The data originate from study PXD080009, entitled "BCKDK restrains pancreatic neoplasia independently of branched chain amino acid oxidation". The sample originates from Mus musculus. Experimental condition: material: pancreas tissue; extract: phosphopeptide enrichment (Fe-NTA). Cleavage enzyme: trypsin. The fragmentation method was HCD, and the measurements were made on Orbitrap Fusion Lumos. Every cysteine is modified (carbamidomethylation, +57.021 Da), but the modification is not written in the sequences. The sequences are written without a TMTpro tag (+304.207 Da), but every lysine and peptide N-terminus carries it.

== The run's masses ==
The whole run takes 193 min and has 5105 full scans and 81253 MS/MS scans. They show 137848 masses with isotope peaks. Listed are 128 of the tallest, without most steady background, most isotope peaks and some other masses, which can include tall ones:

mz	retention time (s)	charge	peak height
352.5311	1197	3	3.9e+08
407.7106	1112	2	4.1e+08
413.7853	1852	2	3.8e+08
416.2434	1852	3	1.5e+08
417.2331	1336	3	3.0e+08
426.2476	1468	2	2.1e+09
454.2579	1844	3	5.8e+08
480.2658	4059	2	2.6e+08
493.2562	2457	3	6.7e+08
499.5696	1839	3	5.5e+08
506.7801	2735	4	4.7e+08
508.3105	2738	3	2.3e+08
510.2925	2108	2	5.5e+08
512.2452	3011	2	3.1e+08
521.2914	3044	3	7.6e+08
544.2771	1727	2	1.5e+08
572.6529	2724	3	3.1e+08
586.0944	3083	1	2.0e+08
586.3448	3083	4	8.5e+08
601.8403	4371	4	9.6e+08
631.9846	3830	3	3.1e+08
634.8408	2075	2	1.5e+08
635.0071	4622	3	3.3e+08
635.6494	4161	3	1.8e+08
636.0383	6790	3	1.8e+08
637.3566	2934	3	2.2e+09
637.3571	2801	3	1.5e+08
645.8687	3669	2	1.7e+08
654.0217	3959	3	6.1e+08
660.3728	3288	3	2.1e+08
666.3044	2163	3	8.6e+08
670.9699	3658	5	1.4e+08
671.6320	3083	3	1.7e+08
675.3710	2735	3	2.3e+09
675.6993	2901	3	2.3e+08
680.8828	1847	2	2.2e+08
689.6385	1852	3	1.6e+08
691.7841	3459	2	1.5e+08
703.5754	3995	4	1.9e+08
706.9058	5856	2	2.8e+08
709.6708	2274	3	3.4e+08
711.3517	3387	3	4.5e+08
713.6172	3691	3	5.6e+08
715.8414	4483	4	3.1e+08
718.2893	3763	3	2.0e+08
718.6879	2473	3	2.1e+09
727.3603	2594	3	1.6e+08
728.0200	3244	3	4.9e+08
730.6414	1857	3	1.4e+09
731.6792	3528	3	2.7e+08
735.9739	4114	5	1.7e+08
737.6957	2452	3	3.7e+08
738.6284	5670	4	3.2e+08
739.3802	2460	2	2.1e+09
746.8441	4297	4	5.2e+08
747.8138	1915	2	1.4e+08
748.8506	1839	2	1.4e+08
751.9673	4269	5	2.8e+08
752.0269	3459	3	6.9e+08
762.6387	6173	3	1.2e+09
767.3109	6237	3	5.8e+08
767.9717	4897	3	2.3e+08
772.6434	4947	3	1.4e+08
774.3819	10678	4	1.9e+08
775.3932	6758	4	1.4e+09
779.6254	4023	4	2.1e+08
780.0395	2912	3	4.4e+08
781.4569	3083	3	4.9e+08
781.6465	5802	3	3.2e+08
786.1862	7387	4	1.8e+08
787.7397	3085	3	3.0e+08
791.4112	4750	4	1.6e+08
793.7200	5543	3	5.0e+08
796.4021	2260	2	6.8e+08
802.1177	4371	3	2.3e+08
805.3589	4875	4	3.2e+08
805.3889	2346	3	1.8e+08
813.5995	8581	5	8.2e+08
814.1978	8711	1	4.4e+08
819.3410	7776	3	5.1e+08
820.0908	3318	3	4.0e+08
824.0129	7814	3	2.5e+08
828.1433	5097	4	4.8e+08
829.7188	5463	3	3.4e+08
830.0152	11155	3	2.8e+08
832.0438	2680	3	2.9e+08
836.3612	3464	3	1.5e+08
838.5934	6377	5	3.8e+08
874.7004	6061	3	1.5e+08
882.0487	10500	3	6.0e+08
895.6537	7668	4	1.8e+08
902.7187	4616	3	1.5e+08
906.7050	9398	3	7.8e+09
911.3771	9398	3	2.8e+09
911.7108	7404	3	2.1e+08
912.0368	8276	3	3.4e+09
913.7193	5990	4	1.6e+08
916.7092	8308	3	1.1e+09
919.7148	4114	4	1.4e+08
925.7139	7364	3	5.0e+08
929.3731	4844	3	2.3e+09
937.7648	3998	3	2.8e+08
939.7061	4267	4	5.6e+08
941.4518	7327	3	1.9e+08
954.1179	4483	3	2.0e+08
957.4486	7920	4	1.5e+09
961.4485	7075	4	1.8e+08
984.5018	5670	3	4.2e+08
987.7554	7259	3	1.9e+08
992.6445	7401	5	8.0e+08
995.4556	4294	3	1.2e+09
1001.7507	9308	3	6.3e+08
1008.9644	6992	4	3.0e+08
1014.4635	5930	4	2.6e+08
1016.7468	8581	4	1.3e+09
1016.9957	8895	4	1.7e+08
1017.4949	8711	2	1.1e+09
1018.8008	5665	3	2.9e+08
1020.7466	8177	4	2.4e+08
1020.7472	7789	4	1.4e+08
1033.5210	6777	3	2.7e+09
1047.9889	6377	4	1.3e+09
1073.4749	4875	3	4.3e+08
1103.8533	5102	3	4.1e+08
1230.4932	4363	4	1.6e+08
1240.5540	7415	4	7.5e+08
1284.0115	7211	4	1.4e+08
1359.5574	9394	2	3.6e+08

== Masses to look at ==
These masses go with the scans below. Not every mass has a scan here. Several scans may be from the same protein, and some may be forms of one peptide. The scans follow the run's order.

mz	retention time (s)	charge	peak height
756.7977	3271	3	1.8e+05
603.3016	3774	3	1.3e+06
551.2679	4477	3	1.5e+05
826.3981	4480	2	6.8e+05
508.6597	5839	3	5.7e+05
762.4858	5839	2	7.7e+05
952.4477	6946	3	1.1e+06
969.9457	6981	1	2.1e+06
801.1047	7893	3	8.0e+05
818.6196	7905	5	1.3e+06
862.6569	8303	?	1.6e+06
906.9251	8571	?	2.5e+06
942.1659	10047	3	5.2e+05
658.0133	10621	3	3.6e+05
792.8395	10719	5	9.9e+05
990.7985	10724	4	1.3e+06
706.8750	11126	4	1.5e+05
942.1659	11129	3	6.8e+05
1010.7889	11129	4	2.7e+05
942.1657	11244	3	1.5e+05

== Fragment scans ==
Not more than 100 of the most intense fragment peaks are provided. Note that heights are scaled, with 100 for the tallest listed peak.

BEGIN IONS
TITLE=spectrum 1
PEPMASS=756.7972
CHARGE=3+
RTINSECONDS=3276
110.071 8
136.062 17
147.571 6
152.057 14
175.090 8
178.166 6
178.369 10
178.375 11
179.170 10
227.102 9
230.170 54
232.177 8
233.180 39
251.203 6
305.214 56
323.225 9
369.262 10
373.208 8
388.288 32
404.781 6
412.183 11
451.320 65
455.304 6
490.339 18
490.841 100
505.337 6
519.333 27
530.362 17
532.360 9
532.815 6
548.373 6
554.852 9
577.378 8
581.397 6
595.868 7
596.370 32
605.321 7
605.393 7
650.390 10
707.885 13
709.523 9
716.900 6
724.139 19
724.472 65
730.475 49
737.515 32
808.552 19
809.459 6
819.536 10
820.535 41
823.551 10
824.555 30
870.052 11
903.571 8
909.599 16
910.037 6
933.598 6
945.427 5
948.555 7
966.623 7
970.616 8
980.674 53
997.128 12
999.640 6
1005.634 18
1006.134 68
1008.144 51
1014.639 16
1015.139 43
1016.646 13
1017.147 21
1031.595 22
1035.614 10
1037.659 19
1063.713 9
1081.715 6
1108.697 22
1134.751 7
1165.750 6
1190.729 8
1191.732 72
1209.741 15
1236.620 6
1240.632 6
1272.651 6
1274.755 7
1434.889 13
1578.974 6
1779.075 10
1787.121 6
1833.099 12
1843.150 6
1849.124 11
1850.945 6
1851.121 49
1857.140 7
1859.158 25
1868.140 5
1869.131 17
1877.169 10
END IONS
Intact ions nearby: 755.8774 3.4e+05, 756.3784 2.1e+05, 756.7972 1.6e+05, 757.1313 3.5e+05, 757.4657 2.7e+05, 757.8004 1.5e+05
Proposed sequence: KVSSPT(+79.97)KPK
Conf.: 0.95
From: General transcription factor 3C polypeptide 2 (Gtf3c2, Q8BL74)
Assignments:
305.214  intact tag
369.262  b1++
451.320  y1
490.841  y3++
530.362  y2-H2O
532.360  y4-H3PO4++
548.373  y2
595.868  b6-H3PO4++
709.523  a1
716.900  y7++
724.139  prec-H3PO4+++
737.515  b1
980.674  y3
1063.713  y4-H3PO4
1190.729  b6-H3PO4

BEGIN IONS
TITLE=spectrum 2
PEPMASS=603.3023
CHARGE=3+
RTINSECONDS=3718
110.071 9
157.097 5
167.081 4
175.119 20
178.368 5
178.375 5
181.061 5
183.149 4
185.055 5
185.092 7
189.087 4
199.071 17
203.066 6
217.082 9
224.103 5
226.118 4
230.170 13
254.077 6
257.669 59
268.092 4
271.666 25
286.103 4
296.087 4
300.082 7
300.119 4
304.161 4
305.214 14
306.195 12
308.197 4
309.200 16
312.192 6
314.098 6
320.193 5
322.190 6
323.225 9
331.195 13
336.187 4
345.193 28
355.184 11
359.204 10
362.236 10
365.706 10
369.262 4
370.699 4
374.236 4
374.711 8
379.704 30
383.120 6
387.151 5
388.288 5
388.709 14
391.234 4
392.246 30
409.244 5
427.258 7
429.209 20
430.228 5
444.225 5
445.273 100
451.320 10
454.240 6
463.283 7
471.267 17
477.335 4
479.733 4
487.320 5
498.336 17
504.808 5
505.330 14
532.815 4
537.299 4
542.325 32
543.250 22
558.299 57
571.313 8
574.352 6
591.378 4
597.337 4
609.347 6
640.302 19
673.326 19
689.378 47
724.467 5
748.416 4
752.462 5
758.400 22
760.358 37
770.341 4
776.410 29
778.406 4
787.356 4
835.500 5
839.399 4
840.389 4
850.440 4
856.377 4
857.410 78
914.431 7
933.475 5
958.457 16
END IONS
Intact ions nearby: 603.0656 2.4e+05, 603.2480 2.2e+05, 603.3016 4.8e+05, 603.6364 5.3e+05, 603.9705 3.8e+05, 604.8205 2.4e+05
Proposed sequence: GT(+79.97)PPLTPSDSPQAR
Conf.: 0.99
From: Zinc finger CCHC domain-containing protein 8 (Zcchc8, Q9CYA6)
Assignments:
175.119  y1
300.119  internal PSD
305.214  intact tag
308.197  internal PPL
312.192  internal PLT
362.236  b1
387.151  internal PSDS
409.244  internal PPLT
429.209  y8++
445.273  b2-H3PO4
454.240  y4-NH3
471.267  y4
479.733  y9++
542.325  b3-H3PO4
543.250  b2
558.299  y5
640.302  b3
673.326  y6
752.462  b5-H3PO4
760.358  y7
839.399  y8-H2O
840.389  y8-NH3
850.440  b5
857.410  y8
933.475  b6-H2O
958.457  y9

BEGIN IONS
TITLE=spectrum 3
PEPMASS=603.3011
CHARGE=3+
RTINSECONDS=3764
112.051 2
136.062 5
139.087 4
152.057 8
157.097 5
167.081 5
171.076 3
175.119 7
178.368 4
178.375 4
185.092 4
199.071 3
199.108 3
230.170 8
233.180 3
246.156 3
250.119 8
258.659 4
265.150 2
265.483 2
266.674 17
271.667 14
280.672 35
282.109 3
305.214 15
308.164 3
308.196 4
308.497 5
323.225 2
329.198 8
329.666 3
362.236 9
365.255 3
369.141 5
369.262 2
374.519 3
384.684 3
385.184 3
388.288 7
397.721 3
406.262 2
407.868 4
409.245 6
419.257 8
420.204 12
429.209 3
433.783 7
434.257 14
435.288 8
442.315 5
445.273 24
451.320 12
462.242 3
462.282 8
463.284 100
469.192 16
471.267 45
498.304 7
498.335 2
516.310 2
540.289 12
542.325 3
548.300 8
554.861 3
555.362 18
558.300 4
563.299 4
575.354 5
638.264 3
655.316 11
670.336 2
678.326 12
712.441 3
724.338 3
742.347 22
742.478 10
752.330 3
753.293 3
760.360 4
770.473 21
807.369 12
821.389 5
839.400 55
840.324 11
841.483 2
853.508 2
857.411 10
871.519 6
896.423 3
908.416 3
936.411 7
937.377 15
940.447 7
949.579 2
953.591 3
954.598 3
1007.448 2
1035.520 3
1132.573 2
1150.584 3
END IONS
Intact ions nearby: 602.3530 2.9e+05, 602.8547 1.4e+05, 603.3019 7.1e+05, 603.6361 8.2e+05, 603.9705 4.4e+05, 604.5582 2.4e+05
Same precursor as scan 2. A modification may sit on another residue here, which would move the fragments between the two sites. Shared peaks include that scan's b1, y1 and y4.
Proposed sequence: GTPPLTPSDS(+79.97)PQAR
Conf.: 0.99
From: Zinc finger CCHC domain-containing protein 8 (Zcchc8, Q9CYA6)
Assignments:
157.097  internal PS-CO
167.081  internal PS-H2O
175.119  y1
185.092  internal PS
199.108  internal TP
246.156  y2
305.214  intact tag
308.196  internal PPL
362.236  b1
409.245  internal TPPL
420.204  y8-H3PO4++
435.288  a2
445.273  b2-H2O
463.284  b2
469.192  y8++
471.267  y4
540.289  y5-H3PO4
542.325  b3-H2O
638.264  y5
655.316  y6-H3PO4
742.347  y7-H3PO4
742.478  a5
753.293  y6
770.473  b5
839.400  y8-H3PO4
840.324  y7
853.508  b6-H2O
871.519  b6
937.377  y8
940.447  y9-H3PO4
1150.584  y11-H3PO4

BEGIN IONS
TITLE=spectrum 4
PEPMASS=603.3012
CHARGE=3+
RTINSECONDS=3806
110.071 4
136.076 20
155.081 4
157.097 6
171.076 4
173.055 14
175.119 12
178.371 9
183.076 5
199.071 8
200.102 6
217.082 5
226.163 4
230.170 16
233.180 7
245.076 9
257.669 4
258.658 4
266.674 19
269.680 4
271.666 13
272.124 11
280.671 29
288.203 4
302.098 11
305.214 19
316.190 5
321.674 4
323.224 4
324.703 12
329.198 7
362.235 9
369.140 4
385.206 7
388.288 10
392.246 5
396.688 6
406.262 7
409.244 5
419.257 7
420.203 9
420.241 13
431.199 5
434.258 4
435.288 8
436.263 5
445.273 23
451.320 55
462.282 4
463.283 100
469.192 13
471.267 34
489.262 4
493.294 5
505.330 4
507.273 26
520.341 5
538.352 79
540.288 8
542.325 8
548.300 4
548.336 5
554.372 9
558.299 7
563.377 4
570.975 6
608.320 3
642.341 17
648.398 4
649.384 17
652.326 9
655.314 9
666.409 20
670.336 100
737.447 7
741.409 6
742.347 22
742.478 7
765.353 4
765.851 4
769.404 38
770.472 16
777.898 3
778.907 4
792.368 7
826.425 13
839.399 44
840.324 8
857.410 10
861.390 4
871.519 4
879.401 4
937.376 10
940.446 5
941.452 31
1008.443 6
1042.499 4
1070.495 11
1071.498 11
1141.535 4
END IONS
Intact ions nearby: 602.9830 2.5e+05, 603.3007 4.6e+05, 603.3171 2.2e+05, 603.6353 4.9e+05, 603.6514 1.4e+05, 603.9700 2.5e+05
The same precursor as scan 3. Shared peaks include scan 3's b2, b5, b6, y1, y4, y7, y8 and y8++.
Proposed sequence: GTPPLTPSDS(+79.97)PQAR
Conf.: 0.80
Other contenders: GTPPLTPS(+79.97)DSPQAR, probability 0.20
From: Zinc finger CCHC domain-containing protein 8 (Zcchc8, Q9CYA6)
Assignments for the first candidate:
175.119  y1
305.214  intact tag
362.235  b1
409.244  internal TPPL
420.203  y8-H3PO4++
435.288  a2
445.273  b2-H2O
463.283  b2
469.192  y8++
471.267  y4
540.288  y5-H3PO4
542.325  b3-H2O
655.314  y6-H3PO4
742.347  y7-H3PO4
742.478  a5
770.472  b5
839.399  y8-H3PO4
840.324  y7
871.519  b6
937.376  y8
940.446  y9-H3PO4

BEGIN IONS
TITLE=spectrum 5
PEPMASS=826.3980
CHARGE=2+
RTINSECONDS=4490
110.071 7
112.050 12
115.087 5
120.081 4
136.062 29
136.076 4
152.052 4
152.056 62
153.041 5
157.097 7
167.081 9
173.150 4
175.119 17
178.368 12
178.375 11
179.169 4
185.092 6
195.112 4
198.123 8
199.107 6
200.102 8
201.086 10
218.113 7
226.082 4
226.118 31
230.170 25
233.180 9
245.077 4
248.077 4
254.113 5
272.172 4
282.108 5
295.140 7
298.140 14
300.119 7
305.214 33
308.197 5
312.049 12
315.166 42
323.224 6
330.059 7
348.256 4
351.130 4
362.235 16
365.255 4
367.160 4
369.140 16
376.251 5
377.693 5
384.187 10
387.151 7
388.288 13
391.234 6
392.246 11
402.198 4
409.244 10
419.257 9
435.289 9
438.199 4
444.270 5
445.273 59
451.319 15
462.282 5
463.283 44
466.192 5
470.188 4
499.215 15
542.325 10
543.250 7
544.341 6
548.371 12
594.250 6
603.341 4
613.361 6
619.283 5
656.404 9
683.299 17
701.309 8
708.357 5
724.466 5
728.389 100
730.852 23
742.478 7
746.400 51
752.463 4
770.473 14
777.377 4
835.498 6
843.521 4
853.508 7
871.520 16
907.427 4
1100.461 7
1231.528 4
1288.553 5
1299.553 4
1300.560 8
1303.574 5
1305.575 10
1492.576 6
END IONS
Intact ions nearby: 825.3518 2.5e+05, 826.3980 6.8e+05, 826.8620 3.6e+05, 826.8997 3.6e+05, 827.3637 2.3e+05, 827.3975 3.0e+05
Relative to scan 3, the neutral mass is about 156.10 Da lighter. The peaks in common include scan 3's b1, b2, b5 and b6. Shifted by that mass: scan 3's y4 to 315.166 (y3 here).
Proposed sequence: GTPPLTPSDS(+79.97)PQA
Conf.: 0.90
Other contenders: GTPPLTPS(+79.97)DSPQA, probability 0.05
From: Zinc finger CCHC domain-containing protein 8 (Zcchc8, Q9CYA6)
Assignments for the first candidate:
200.102  y2-H2O
201.086  y2-NH3
218.113  y2
282.108  internal PSD-H2O
298.140  y3-NH3
300.119  internal PSD
305.214  intact tag
308.197  internal PPL
315.166  y3
362.235  b1
384.187  y4-H3PO4
409.244  internal TPPL
435.289  a2
445.273  b2-H2O
463.283  b2
499.215  y5-H3PO4
542.325  b3-H2O
683.299  y7-H3PO4
742.478  a5
752.463  b5-H2O
770.473  b5
843.521  a6
853.508  b6-H2O
871.520  b6

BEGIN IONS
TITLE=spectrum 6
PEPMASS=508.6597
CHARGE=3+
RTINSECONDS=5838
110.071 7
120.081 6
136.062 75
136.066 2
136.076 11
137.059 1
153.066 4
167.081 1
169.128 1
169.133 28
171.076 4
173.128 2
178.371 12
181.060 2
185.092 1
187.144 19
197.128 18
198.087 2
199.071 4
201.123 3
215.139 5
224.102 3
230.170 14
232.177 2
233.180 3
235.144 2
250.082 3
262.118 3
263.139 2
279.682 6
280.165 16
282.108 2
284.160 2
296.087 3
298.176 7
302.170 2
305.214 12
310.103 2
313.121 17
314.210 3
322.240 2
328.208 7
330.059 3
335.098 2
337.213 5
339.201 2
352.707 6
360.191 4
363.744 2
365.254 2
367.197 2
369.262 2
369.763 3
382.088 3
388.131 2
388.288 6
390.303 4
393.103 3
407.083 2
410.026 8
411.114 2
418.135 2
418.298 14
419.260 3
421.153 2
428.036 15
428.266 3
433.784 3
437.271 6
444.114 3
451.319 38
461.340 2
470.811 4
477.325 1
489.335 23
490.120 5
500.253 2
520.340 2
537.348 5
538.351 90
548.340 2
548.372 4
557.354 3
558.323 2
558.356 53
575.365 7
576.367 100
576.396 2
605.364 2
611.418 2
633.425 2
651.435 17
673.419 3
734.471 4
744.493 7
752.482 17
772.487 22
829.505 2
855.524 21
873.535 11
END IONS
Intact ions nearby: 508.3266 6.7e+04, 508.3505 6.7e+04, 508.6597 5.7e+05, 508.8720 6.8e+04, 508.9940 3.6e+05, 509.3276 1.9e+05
Proposed sequence: LASPVTLSK
Conf.: 0.99
From: Chymotrypsin-like elastase family member 2A (Cela2a, P05208)
Assignments:
167.081  internal SP-H2O
169.133  internal PV-CO
173.128  internal VT-CO
185.092  internal SP
187.144  internal TL-CO
197.128  internal PV
201.123  internal VT
215.139  internal TL
280.165  internal PVT-H2O
284.160  internal SPV
298.176  internal PVT
302.170  internal TLS
305.214  intact tag
390.303  a1
418.298  b1
451.319  y1
461.340  a2
489.335  b2
520.340  y2-H2O
538.351  y2
548.372  a3
558.356  b3-H2O
576.367  b3
633.425  y3-H2O
651.435  y3
673.419  b4
734.471  y4-H2O
744.493  a5
752.482  y4
772.487  b5
855.524  b6-H2O
873.535  b6

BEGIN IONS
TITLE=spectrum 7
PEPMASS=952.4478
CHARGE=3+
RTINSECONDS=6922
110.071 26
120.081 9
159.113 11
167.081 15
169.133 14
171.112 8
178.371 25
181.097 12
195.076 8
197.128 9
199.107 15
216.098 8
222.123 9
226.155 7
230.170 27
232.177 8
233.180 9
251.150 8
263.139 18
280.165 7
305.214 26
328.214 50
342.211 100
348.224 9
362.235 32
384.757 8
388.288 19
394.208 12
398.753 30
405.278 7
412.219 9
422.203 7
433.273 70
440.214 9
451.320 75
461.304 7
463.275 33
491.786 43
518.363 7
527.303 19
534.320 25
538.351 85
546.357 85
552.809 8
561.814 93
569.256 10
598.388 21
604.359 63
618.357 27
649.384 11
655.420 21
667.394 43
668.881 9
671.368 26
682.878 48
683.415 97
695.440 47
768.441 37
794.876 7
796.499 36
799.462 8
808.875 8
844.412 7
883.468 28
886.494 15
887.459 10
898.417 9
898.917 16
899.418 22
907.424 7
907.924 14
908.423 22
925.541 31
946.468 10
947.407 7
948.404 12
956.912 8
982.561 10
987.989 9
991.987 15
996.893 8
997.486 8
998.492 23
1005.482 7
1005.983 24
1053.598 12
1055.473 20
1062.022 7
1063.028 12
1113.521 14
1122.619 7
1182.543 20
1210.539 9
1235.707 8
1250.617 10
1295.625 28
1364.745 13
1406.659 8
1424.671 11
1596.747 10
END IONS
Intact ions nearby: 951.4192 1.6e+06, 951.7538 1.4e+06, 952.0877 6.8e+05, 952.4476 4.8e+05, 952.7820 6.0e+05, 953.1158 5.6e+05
Proposed sequence: QLHIEGAS(+79.97)LELS(+79.97)DDDTESK
Conf.: 0.99
From: Myosin-10 (Myh10, Q61879)
Assignments:
110.071  H immonium
251.150  internal LH
305.214  intact tag
342.211  b3++
398.753  b4++
405.278  a1
433.273  b1
451.320  y1
463.275  b5++
491.786  b6++
518.363  a2
527.303  b7++
538.351  y2
546.357  b2
561.814  b8-H3PO4++
618.357  b9-H3PO4++
649.384  y3-H2O
655.420  a3
667.394  y3
682.878  b10-H3PO4++
683.415  b3
768.441  y4
796.499  b4
883.468  y5
925.541  b5
982.561  b6
998.492  y6
1053.598  b7
1113.521  y7
1122.619  b8-H3PO4
1182.543  y8-H3PO4
1235.707  b9-H3PO4
1295.625  y9-H3PO4
1364.745  b10-H3PO4
1424.671  y10-H3PO4

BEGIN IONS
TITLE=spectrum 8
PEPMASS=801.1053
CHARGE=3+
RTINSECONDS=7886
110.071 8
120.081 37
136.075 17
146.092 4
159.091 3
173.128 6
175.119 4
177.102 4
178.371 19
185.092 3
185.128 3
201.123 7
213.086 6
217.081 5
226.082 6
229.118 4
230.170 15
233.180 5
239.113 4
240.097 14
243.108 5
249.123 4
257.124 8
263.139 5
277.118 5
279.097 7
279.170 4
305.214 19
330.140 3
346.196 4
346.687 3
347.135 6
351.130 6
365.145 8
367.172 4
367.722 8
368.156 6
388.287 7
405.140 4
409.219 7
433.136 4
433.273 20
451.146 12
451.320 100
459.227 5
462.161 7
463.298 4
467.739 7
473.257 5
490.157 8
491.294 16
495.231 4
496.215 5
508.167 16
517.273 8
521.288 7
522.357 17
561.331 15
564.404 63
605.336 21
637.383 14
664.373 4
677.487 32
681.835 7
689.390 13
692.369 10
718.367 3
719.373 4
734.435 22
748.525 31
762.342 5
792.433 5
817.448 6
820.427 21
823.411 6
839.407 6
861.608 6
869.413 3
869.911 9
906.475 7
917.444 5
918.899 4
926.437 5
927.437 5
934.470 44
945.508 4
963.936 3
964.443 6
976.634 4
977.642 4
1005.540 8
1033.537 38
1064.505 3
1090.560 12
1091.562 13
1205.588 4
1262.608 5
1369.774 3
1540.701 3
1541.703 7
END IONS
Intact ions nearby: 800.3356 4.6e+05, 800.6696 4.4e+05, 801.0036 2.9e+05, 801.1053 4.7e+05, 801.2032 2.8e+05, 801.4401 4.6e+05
Proposed sequence: WNSQNVGN(+0.98)GYDIALIK
Conf.: 0.98
From: Chymotrypsin-like elastase family member 2A (Cela2a, P05208)
Assignments:
136.075  Y immonium
159.091  W immonium
185.128  internal IA
201.123  internal DI-CO
229.118  internal DI
243.108  internal QN
279.097  internal YD
305.214  intact tag
330.140  internal NSQ
451.146  internal N(+0.98)GYD
451.320  y1
463.298  a1
491.294  b1
564.404  y2
605.336  b2
664.373  a3
677.487  y3
692.369  b3
748.525  y4
792.433  a4
820.427  b4
861.608  y5
906.475  a5
917.444  b5-NH3
934.470  b5
976.634  y6
977.642  y6 isotope
1005.540  a6
1033.537  b6
1090.560  b7
1091.562  b7 isotope
1205.588  b8
1262.608  b9
1540.701  b11

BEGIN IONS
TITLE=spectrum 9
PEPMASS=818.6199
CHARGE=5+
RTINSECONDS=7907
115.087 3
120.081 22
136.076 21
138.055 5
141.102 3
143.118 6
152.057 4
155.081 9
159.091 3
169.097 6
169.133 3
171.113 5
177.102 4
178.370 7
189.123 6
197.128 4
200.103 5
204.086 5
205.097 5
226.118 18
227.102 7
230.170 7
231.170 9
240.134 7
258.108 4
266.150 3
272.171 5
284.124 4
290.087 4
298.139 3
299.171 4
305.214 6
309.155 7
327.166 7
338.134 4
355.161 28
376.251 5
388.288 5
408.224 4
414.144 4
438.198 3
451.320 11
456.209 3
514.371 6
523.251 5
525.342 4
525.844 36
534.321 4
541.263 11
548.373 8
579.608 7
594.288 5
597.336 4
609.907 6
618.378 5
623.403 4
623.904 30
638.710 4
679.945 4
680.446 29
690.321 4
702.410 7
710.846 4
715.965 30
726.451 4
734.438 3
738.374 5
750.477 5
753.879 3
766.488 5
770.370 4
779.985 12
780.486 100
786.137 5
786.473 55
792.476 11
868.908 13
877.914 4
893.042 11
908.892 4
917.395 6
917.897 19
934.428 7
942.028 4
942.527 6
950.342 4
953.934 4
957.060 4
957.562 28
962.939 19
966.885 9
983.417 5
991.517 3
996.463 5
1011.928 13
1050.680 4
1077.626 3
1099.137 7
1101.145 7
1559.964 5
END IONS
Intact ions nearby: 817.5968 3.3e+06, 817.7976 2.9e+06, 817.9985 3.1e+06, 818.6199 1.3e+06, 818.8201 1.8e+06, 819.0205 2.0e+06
Proposed sequence: ALEKPVLAEPQEPAASVDTAGPEPSCS(+79.97)PAAGAAVL
Conf.: 0.70
Other contenders: ALEKPVLAEPQEPAASVDTAGPEPS(+79.97)CSPAAGAAVL, probability 0.10; ALEKPVLAEPQEPAAS(+79.97)VDTAGPEPSCSPAAGAAVL, probability 0.05; none of these, probability 0.15
From: Zinc finger CCHC domain-containing protein 8 (Zcchc8, Q9CYA6)
Assignments for the first candidate:
200.103  internal AAG
226.118  internal AGP
231.170  y2
240.134  internal PAA
284.124  internal GPE
298.139  internal AEP
299.171  internal GAAV
305.214  intact tag
327.166  internal PAAS
355.161  internal EPQ
376.251  b1
523.251  internal PQEPA
525.844  b4++
541.263  internal PAASVD
594.288  internal PQEPAA
618.378  b3
623.904  b6++
680.446  b7++
715.965  b8++
780.486  b9++
893.042  b11++
957.562  b12++
1050.680  b4
1559.964  b9

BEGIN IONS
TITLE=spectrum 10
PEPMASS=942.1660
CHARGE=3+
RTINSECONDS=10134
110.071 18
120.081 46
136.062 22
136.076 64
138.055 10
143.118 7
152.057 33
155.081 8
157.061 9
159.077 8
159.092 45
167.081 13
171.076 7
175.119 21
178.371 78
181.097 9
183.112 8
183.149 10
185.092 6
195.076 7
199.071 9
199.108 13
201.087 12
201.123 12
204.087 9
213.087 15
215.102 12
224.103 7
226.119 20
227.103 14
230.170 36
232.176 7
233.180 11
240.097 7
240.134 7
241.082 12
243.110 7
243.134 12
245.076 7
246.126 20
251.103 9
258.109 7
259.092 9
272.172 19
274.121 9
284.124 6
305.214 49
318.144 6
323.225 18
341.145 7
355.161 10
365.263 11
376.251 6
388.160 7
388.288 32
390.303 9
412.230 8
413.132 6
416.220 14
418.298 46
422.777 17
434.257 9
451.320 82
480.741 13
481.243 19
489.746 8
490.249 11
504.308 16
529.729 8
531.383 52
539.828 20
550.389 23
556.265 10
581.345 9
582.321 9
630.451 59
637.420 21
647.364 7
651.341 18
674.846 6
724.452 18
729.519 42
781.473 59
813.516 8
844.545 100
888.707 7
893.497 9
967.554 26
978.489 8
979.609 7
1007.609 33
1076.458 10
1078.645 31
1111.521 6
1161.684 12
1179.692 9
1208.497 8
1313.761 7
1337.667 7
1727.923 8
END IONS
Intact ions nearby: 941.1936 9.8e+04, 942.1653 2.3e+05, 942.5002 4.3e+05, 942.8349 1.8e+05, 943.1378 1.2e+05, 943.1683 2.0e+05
Proposed sequence: LLVVDYATCSSASWWGSSVK
Conf.: 0.99
From: Chymotrypsin-like elastase family member 2A (Cela2a, P05208)
Assignments:
136.076  Y immonium
159.077  internal SA
159.092  W immonium
215.102  internal VD
274.121  internal SW
305.214  intact tag
390.303  a1
418.298  b1
451.320  y1
531.383  b2
550.389  y2
630.451  b3
637.420  y3
724.452  y4
729.519  b4
781.473  y5
844.545  b5
967.554  y6
979.609  a6
1007.609  b6
1078.645  b7
1161.684  b8-H2O
1179.692  b8

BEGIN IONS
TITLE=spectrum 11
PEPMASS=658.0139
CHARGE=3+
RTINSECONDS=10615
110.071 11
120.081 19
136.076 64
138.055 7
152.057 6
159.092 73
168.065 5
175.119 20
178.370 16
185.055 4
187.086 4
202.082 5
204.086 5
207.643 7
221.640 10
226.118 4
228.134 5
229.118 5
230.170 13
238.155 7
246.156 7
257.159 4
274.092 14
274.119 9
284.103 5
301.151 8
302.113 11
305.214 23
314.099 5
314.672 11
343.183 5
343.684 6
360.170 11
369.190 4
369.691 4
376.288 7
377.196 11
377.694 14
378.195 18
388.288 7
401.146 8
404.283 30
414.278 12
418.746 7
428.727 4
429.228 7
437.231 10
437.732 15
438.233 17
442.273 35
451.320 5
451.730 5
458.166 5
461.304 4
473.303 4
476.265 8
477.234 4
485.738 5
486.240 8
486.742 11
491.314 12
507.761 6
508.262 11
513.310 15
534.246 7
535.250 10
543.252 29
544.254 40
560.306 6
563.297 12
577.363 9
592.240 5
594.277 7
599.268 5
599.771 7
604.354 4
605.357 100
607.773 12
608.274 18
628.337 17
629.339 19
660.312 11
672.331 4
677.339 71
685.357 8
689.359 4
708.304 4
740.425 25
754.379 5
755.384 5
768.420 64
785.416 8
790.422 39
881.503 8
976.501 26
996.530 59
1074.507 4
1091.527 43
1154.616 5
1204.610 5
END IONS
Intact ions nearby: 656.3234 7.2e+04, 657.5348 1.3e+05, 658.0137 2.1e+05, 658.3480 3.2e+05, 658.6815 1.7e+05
Proposed sequence: VSNYIDWINSVMAR
Conf.: 0.99
From: Chymotrypsin-like elastase family member 2A (Cela2a, P05208)
Assignments:
136.076  Y immonium
159.092  W immonium
175.119  y1
202.082  internal SN
228.134  internal IN
229.118  internal ID
246.156  y2
274.119  internal DW-CO
301.151  internal NSV
302.113  internal DW
305.214  intact tag
360.170  y3-NH3
376.288  a1
377.196  y3
404.283  b1
473.303  b2-H2O
476.265  y4
491.314  b2
563.297  y5
577.363  a3
605.357  b3
660.312  y6-NH3
677.339  y6
740.425  a4
768.420  b4
790.422  y7
881.503  b5
976.501  y8
996.530  b6
1074.507  y9-NH3
1091.527  y9
1204.610  y10

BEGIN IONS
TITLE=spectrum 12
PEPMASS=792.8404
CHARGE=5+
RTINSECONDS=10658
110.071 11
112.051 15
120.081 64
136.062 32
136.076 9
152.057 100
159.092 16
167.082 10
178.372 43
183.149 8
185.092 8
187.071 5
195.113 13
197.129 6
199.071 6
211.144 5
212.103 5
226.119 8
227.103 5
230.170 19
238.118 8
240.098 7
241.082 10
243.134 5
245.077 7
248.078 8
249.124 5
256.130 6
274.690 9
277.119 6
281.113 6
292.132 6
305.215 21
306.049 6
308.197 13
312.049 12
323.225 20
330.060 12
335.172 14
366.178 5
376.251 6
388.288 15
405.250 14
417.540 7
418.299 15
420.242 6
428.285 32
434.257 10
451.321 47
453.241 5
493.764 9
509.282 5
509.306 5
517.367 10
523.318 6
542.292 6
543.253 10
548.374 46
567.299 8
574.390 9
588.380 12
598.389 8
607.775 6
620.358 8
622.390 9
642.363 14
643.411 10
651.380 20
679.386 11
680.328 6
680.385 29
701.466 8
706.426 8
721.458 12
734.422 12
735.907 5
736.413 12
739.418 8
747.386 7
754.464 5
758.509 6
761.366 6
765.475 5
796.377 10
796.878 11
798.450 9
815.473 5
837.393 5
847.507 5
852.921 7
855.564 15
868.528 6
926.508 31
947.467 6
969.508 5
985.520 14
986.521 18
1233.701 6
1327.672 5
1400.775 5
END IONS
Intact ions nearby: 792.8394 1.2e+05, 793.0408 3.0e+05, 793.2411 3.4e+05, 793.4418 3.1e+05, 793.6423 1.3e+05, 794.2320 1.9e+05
Proposed sequence: AFQFQPPLPPGT(+79.97)PPPLPQGTPPPLFTPPLPK
Conf.: 0.45
Other contenders: AFQFQPPLPPGTPPPLPQGT(+79.97)PPPLFTPPLPK, probability 0.35; AFQFQPPLPPGTPPPLPQGTPPPLFT(+79.97)PPLPK, probability 0.10
From: Zinc finger CCHC domain-containing protein 8 (Zcchc8, Q9CYA6)
Assignments for the first candidate:
120.081  F immonium
238.118  internal GTP-H2O
256.130  internal GTP
274.690  y2++
305.215  intact tag
308.197  internal PPL
376.251  b1
405.250  internal PPLP
428.285  y5++
451.321  y1
523.318  b2
548.374  y2
651.380  b3
754.464  y11++
758.509  y4
798.450  b4
855.564  y5
926.508  b5
1233.701  b8

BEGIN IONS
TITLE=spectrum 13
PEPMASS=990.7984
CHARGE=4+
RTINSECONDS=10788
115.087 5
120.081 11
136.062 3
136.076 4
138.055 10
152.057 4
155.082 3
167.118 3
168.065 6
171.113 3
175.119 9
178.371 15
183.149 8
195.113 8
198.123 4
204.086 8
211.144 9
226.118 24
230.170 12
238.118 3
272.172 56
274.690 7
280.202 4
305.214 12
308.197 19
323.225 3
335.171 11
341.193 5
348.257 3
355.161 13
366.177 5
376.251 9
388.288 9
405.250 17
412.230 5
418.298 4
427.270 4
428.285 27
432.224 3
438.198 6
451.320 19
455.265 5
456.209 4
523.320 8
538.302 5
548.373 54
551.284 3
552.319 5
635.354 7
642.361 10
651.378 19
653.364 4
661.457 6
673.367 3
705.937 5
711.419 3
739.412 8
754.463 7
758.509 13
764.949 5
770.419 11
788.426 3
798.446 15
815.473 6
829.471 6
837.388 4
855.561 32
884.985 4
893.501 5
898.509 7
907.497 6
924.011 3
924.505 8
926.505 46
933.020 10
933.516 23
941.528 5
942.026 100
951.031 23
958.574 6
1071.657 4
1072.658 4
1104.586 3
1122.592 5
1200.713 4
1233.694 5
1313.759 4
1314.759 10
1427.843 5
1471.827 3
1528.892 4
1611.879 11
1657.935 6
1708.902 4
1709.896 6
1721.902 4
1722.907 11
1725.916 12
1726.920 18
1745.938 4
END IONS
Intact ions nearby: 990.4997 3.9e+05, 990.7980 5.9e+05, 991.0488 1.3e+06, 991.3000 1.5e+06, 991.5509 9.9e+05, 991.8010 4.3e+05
Proposed sequence: AFQFQPPLPPGT(+79.97)PPPLPQGTPPPLFTPPLPK
Conf.: 0.50
Other contenders: AFQFQPPLPPGTPPPLPQGT(+79.97)PPPLFTPPLPK, probability 0.35
From: Zinc finger CCHC domain-containing protein 8 (Zcchc8, Q9CYA6)
Assignments for the first candidate:
120.081  F immonium
274.690  y2++
305.214  intact tag
308.197  internal PPL
348.257  a1
376.251  b1
405.250  internal PPLP
428.285  y5++
451.320  y1
455.265  internal PPLF
523.320  b2
548.373  y2
552.319  internal PPPLF
651.378  b3
653.364  internal PPPLFT
661.457  y3
705.937  y10++
754.463  y11++
758.509  y4
798.446  b4
855.561  y5
898.509  a5
926.505  b5
1233.694  b8

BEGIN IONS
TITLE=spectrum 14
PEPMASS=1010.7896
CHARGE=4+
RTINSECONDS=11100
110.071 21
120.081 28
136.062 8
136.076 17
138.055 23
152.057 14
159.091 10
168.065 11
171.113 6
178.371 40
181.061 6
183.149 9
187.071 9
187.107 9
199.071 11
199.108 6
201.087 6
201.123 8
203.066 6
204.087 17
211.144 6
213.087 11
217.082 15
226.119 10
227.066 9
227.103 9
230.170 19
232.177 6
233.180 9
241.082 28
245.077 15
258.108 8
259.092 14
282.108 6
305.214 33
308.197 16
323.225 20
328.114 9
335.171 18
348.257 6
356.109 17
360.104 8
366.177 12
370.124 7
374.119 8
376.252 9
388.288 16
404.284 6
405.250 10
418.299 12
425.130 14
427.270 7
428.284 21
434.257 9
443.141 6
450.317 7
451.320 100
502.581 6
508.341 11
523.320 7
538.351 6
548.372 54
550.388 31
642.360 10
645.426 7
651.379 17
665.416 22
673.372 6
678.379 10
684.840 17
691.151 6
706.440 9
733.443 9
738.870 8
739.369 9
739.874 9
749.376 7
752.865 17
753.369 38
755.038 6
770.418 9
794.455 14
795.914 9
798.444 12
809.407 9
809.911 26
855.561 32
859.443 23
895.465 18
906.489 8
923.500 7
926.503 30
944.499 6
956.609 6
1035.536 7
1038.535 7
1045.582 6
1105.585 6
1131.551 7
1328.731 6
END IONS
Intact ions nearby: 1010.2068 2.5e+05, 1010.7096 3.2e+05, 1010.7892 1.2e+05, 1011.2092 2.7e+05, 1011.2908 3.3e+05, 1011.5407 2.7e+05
Proposed sequence: AFQFQPPLPPGT(+79.97)PPPLPQGT(+79.97)PPPLFTPPLPK
Conf.: 0.85
Other contenders: none of these, probability 0.15
From: Zinc finger CCHC domain-containing protein 8 (Zcchc8, Q9CYA6)
Assignments:
120.081  F immonium
305.214  intact tag
308.197  internal PPL
348.257  a1
376.252  b1
405.250  internal PPLP
428.284  y5++
451.320  y1
523.320  b2
548.372  y2
651.379  b3
798.444  b4
855.561  y5
926.503  b5
956.609  y6

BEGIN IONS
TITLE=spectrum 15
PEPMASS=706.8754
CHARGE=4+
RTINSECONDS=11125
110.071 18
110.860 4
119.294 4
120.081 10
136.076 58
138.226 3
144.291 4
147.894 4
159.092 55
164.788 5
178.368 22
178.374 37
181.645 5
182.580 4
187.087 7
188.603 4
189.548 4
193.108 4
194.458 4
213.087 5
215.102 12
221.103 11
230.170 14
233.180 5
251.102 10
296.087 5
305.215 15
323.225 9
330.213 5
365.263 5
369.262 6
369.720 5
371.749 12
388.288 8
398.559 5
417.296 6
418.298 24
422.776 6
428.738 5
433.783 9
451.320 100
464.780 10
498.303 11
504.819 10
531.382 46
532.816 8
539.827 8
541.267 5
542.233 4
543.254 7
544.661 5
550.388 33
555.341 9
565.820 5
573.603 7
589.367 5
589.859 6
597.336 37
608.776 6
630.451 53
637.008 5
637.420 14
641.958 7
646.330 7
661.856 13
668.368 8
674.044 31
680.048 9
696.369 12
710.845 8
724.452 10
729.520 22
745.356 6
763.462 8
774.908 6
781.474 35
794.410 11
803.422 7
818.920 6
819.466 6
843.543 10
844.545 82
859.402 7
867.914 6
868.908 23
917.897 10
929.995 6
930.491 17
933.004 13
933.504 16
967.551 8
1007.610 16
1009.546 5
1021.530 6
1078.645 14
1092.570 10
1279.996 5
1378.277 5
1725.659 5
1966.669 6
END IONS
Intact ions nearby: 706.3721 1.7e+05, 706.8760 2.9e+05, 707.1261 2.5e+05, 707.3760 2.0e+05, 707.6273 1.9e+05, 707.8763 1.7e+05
Same neutral mass as scan 10, at another charge, but 17 min later. The peaks in common include that scan's b6, b7, y1, y2, y3, y4, y5 and y6.
Proposed sequence: LLVVDYATCSSASWWGSSVK
Conf.: 0.99
From: Chymotrypsin-like elastase family member 2A (Cela2a, P05208)
Assignments:
136.076  Y immonium
159.092  W immonium
215.102  internal VD
305.215  intact tag
418.298  b1
451.320  y1
531.382  b2
550.388  y2
630.451  b3
637.420  y3
724.452  y4
729.520  b4
763.462  y5-H2O
781.474  y5
844.545  b5
967.551  y6
1007.610  b6
1078.645  b7

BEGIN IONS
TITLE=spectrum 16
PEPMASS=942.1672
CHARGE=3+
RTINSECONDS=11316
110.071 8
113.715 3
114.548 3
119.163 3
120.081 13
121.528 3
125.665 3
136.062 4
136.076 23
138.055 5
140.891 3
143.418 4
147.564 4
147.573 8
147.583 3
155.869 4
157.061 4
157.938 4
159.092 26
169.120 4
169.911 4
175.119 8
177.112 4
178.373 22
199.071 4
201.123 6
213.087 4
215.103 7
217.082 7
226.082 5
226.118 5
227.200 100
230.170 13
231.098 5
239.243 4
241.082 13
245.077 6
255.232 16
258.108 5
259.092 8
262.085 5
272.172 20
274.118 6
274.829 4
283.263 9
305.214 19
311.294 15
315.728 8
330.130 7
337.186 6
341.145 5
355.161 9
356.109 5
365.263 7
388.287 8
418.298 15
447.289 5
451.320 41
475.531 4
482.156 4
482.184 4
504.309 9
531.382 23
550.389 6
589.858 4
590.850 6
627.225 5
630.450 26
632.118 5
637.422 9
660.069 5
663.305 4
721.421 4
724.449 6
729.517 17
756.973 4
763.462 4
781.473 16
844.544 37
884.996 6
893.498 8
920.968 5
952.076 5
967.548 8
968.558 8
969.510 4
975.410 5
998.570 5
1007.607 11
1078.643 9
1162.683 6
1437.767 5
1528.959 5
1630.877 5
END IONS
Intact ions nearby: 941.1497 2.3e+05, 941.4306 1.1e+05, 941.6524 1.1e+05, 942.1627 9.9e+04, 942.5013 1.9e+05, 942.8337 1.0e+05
The same precursor as scan 10, but 20 min later. The peaks in common include scan 10's b6, b7, y1, y2, y3, y4, y5 and y6.
Proposed sequence: LLVVDYATCSSASWWGSSVK
Conf.: 0.99
From: Chymotrypsin-like elastase family member 2A (Cela2a, P05208)
Assignments:
136.076  Y immonium
159.092  W immonium
305.214  intact tag
418.298  b1
451.320  y1
531.382  b2
550.389  y2
630.450  b3
637.422  y3
724.449  y4
729.517  b4
763.462  y5-H2O
781.473  y5
844.544  b5
967.548  y6
968.558  y6 isotope
1007.607  b6
1078.643  b7

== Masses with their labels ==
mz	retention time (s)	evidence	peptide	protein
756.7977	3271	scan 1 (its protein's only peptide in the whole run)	KVSSPT(+79.97)KPK	Gtf3c2 (rests on one peptide)
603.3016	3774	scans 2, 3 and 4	GT(+79.97)PPLTPSDSPQAR	Zcchc8
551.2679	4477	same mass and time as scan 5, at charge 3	GTPPLTPSDS(+79.97)PQA (site uncertain)	Zcchc8
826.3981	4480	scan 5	GTPPLTPSDS(+79.97)PQA (site uncertain)	Zcchc8
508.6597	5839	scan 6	LASPVTLSK	Cela2a
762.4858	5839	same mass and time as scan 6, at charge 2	LASPVTLSK	Cela2a
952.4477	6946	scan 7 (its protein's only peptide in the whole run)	QLHIEGAS(+79.97)LELS(+79.97)DDDTESK	Myh10 (rests on one peptide)
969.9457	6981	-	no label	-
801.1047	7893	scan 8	WNSQNVGN(+0.98)GYDIALIK	Cela2a
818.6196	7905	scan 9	ALEKPVLAEPQEPAASVDTAGPEPSCS(+79.97)PAAGAAVL (site uncertain)	Zcchc8
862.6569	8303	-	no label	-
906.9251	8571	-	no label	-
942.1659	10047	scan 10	LLVVDYATCSSASWWGSSVK	Cela2a
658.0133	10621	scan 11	VSNYIDWINSVMAR	Cela2a
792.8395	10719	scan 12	AFQFQPPLPPGT(+79.97)PPPLPQGTPPPLFTPPLPK (site uncertain)	Zcchc8
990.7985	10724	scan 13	AFQFQPPLPPGT(+79.97)PPPLPQGTPPPLFTPPLPK (site uncertain)	Zcchc8
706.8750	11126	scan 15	LLVVDYATCSSASWWGSSVK	Cela2a
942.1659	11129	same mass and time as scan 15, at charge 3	LLVVDYATCSSASWWGSSVK	Cela2a
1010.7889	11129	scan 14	AFQFQPPLPPGT(+79.97)PPPLPQGT(+79.97)PPPLFTPPLPK	Zcchc8
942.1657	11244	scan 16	LLVVDYATCSSASWWGSSVK	Cela2a

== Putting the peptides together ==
- Scans 2, 3, 4, 5, 9, 12, 13 and 14: 4 peptides of Zinc finger CCHC domain-containing protein 8 (Zcchc8, Q9CYA6). These scans cover residues 463-507 and 575-609 of its 709 residues.
- Scans 6, 8, 10, 11, 15 and 16: 4 peptides of Chymotrypsin-like elastase family member 2A (Cela2a, P05208). These scans cover residues 113-137, 180-199 and 257-270 of its 271 residues.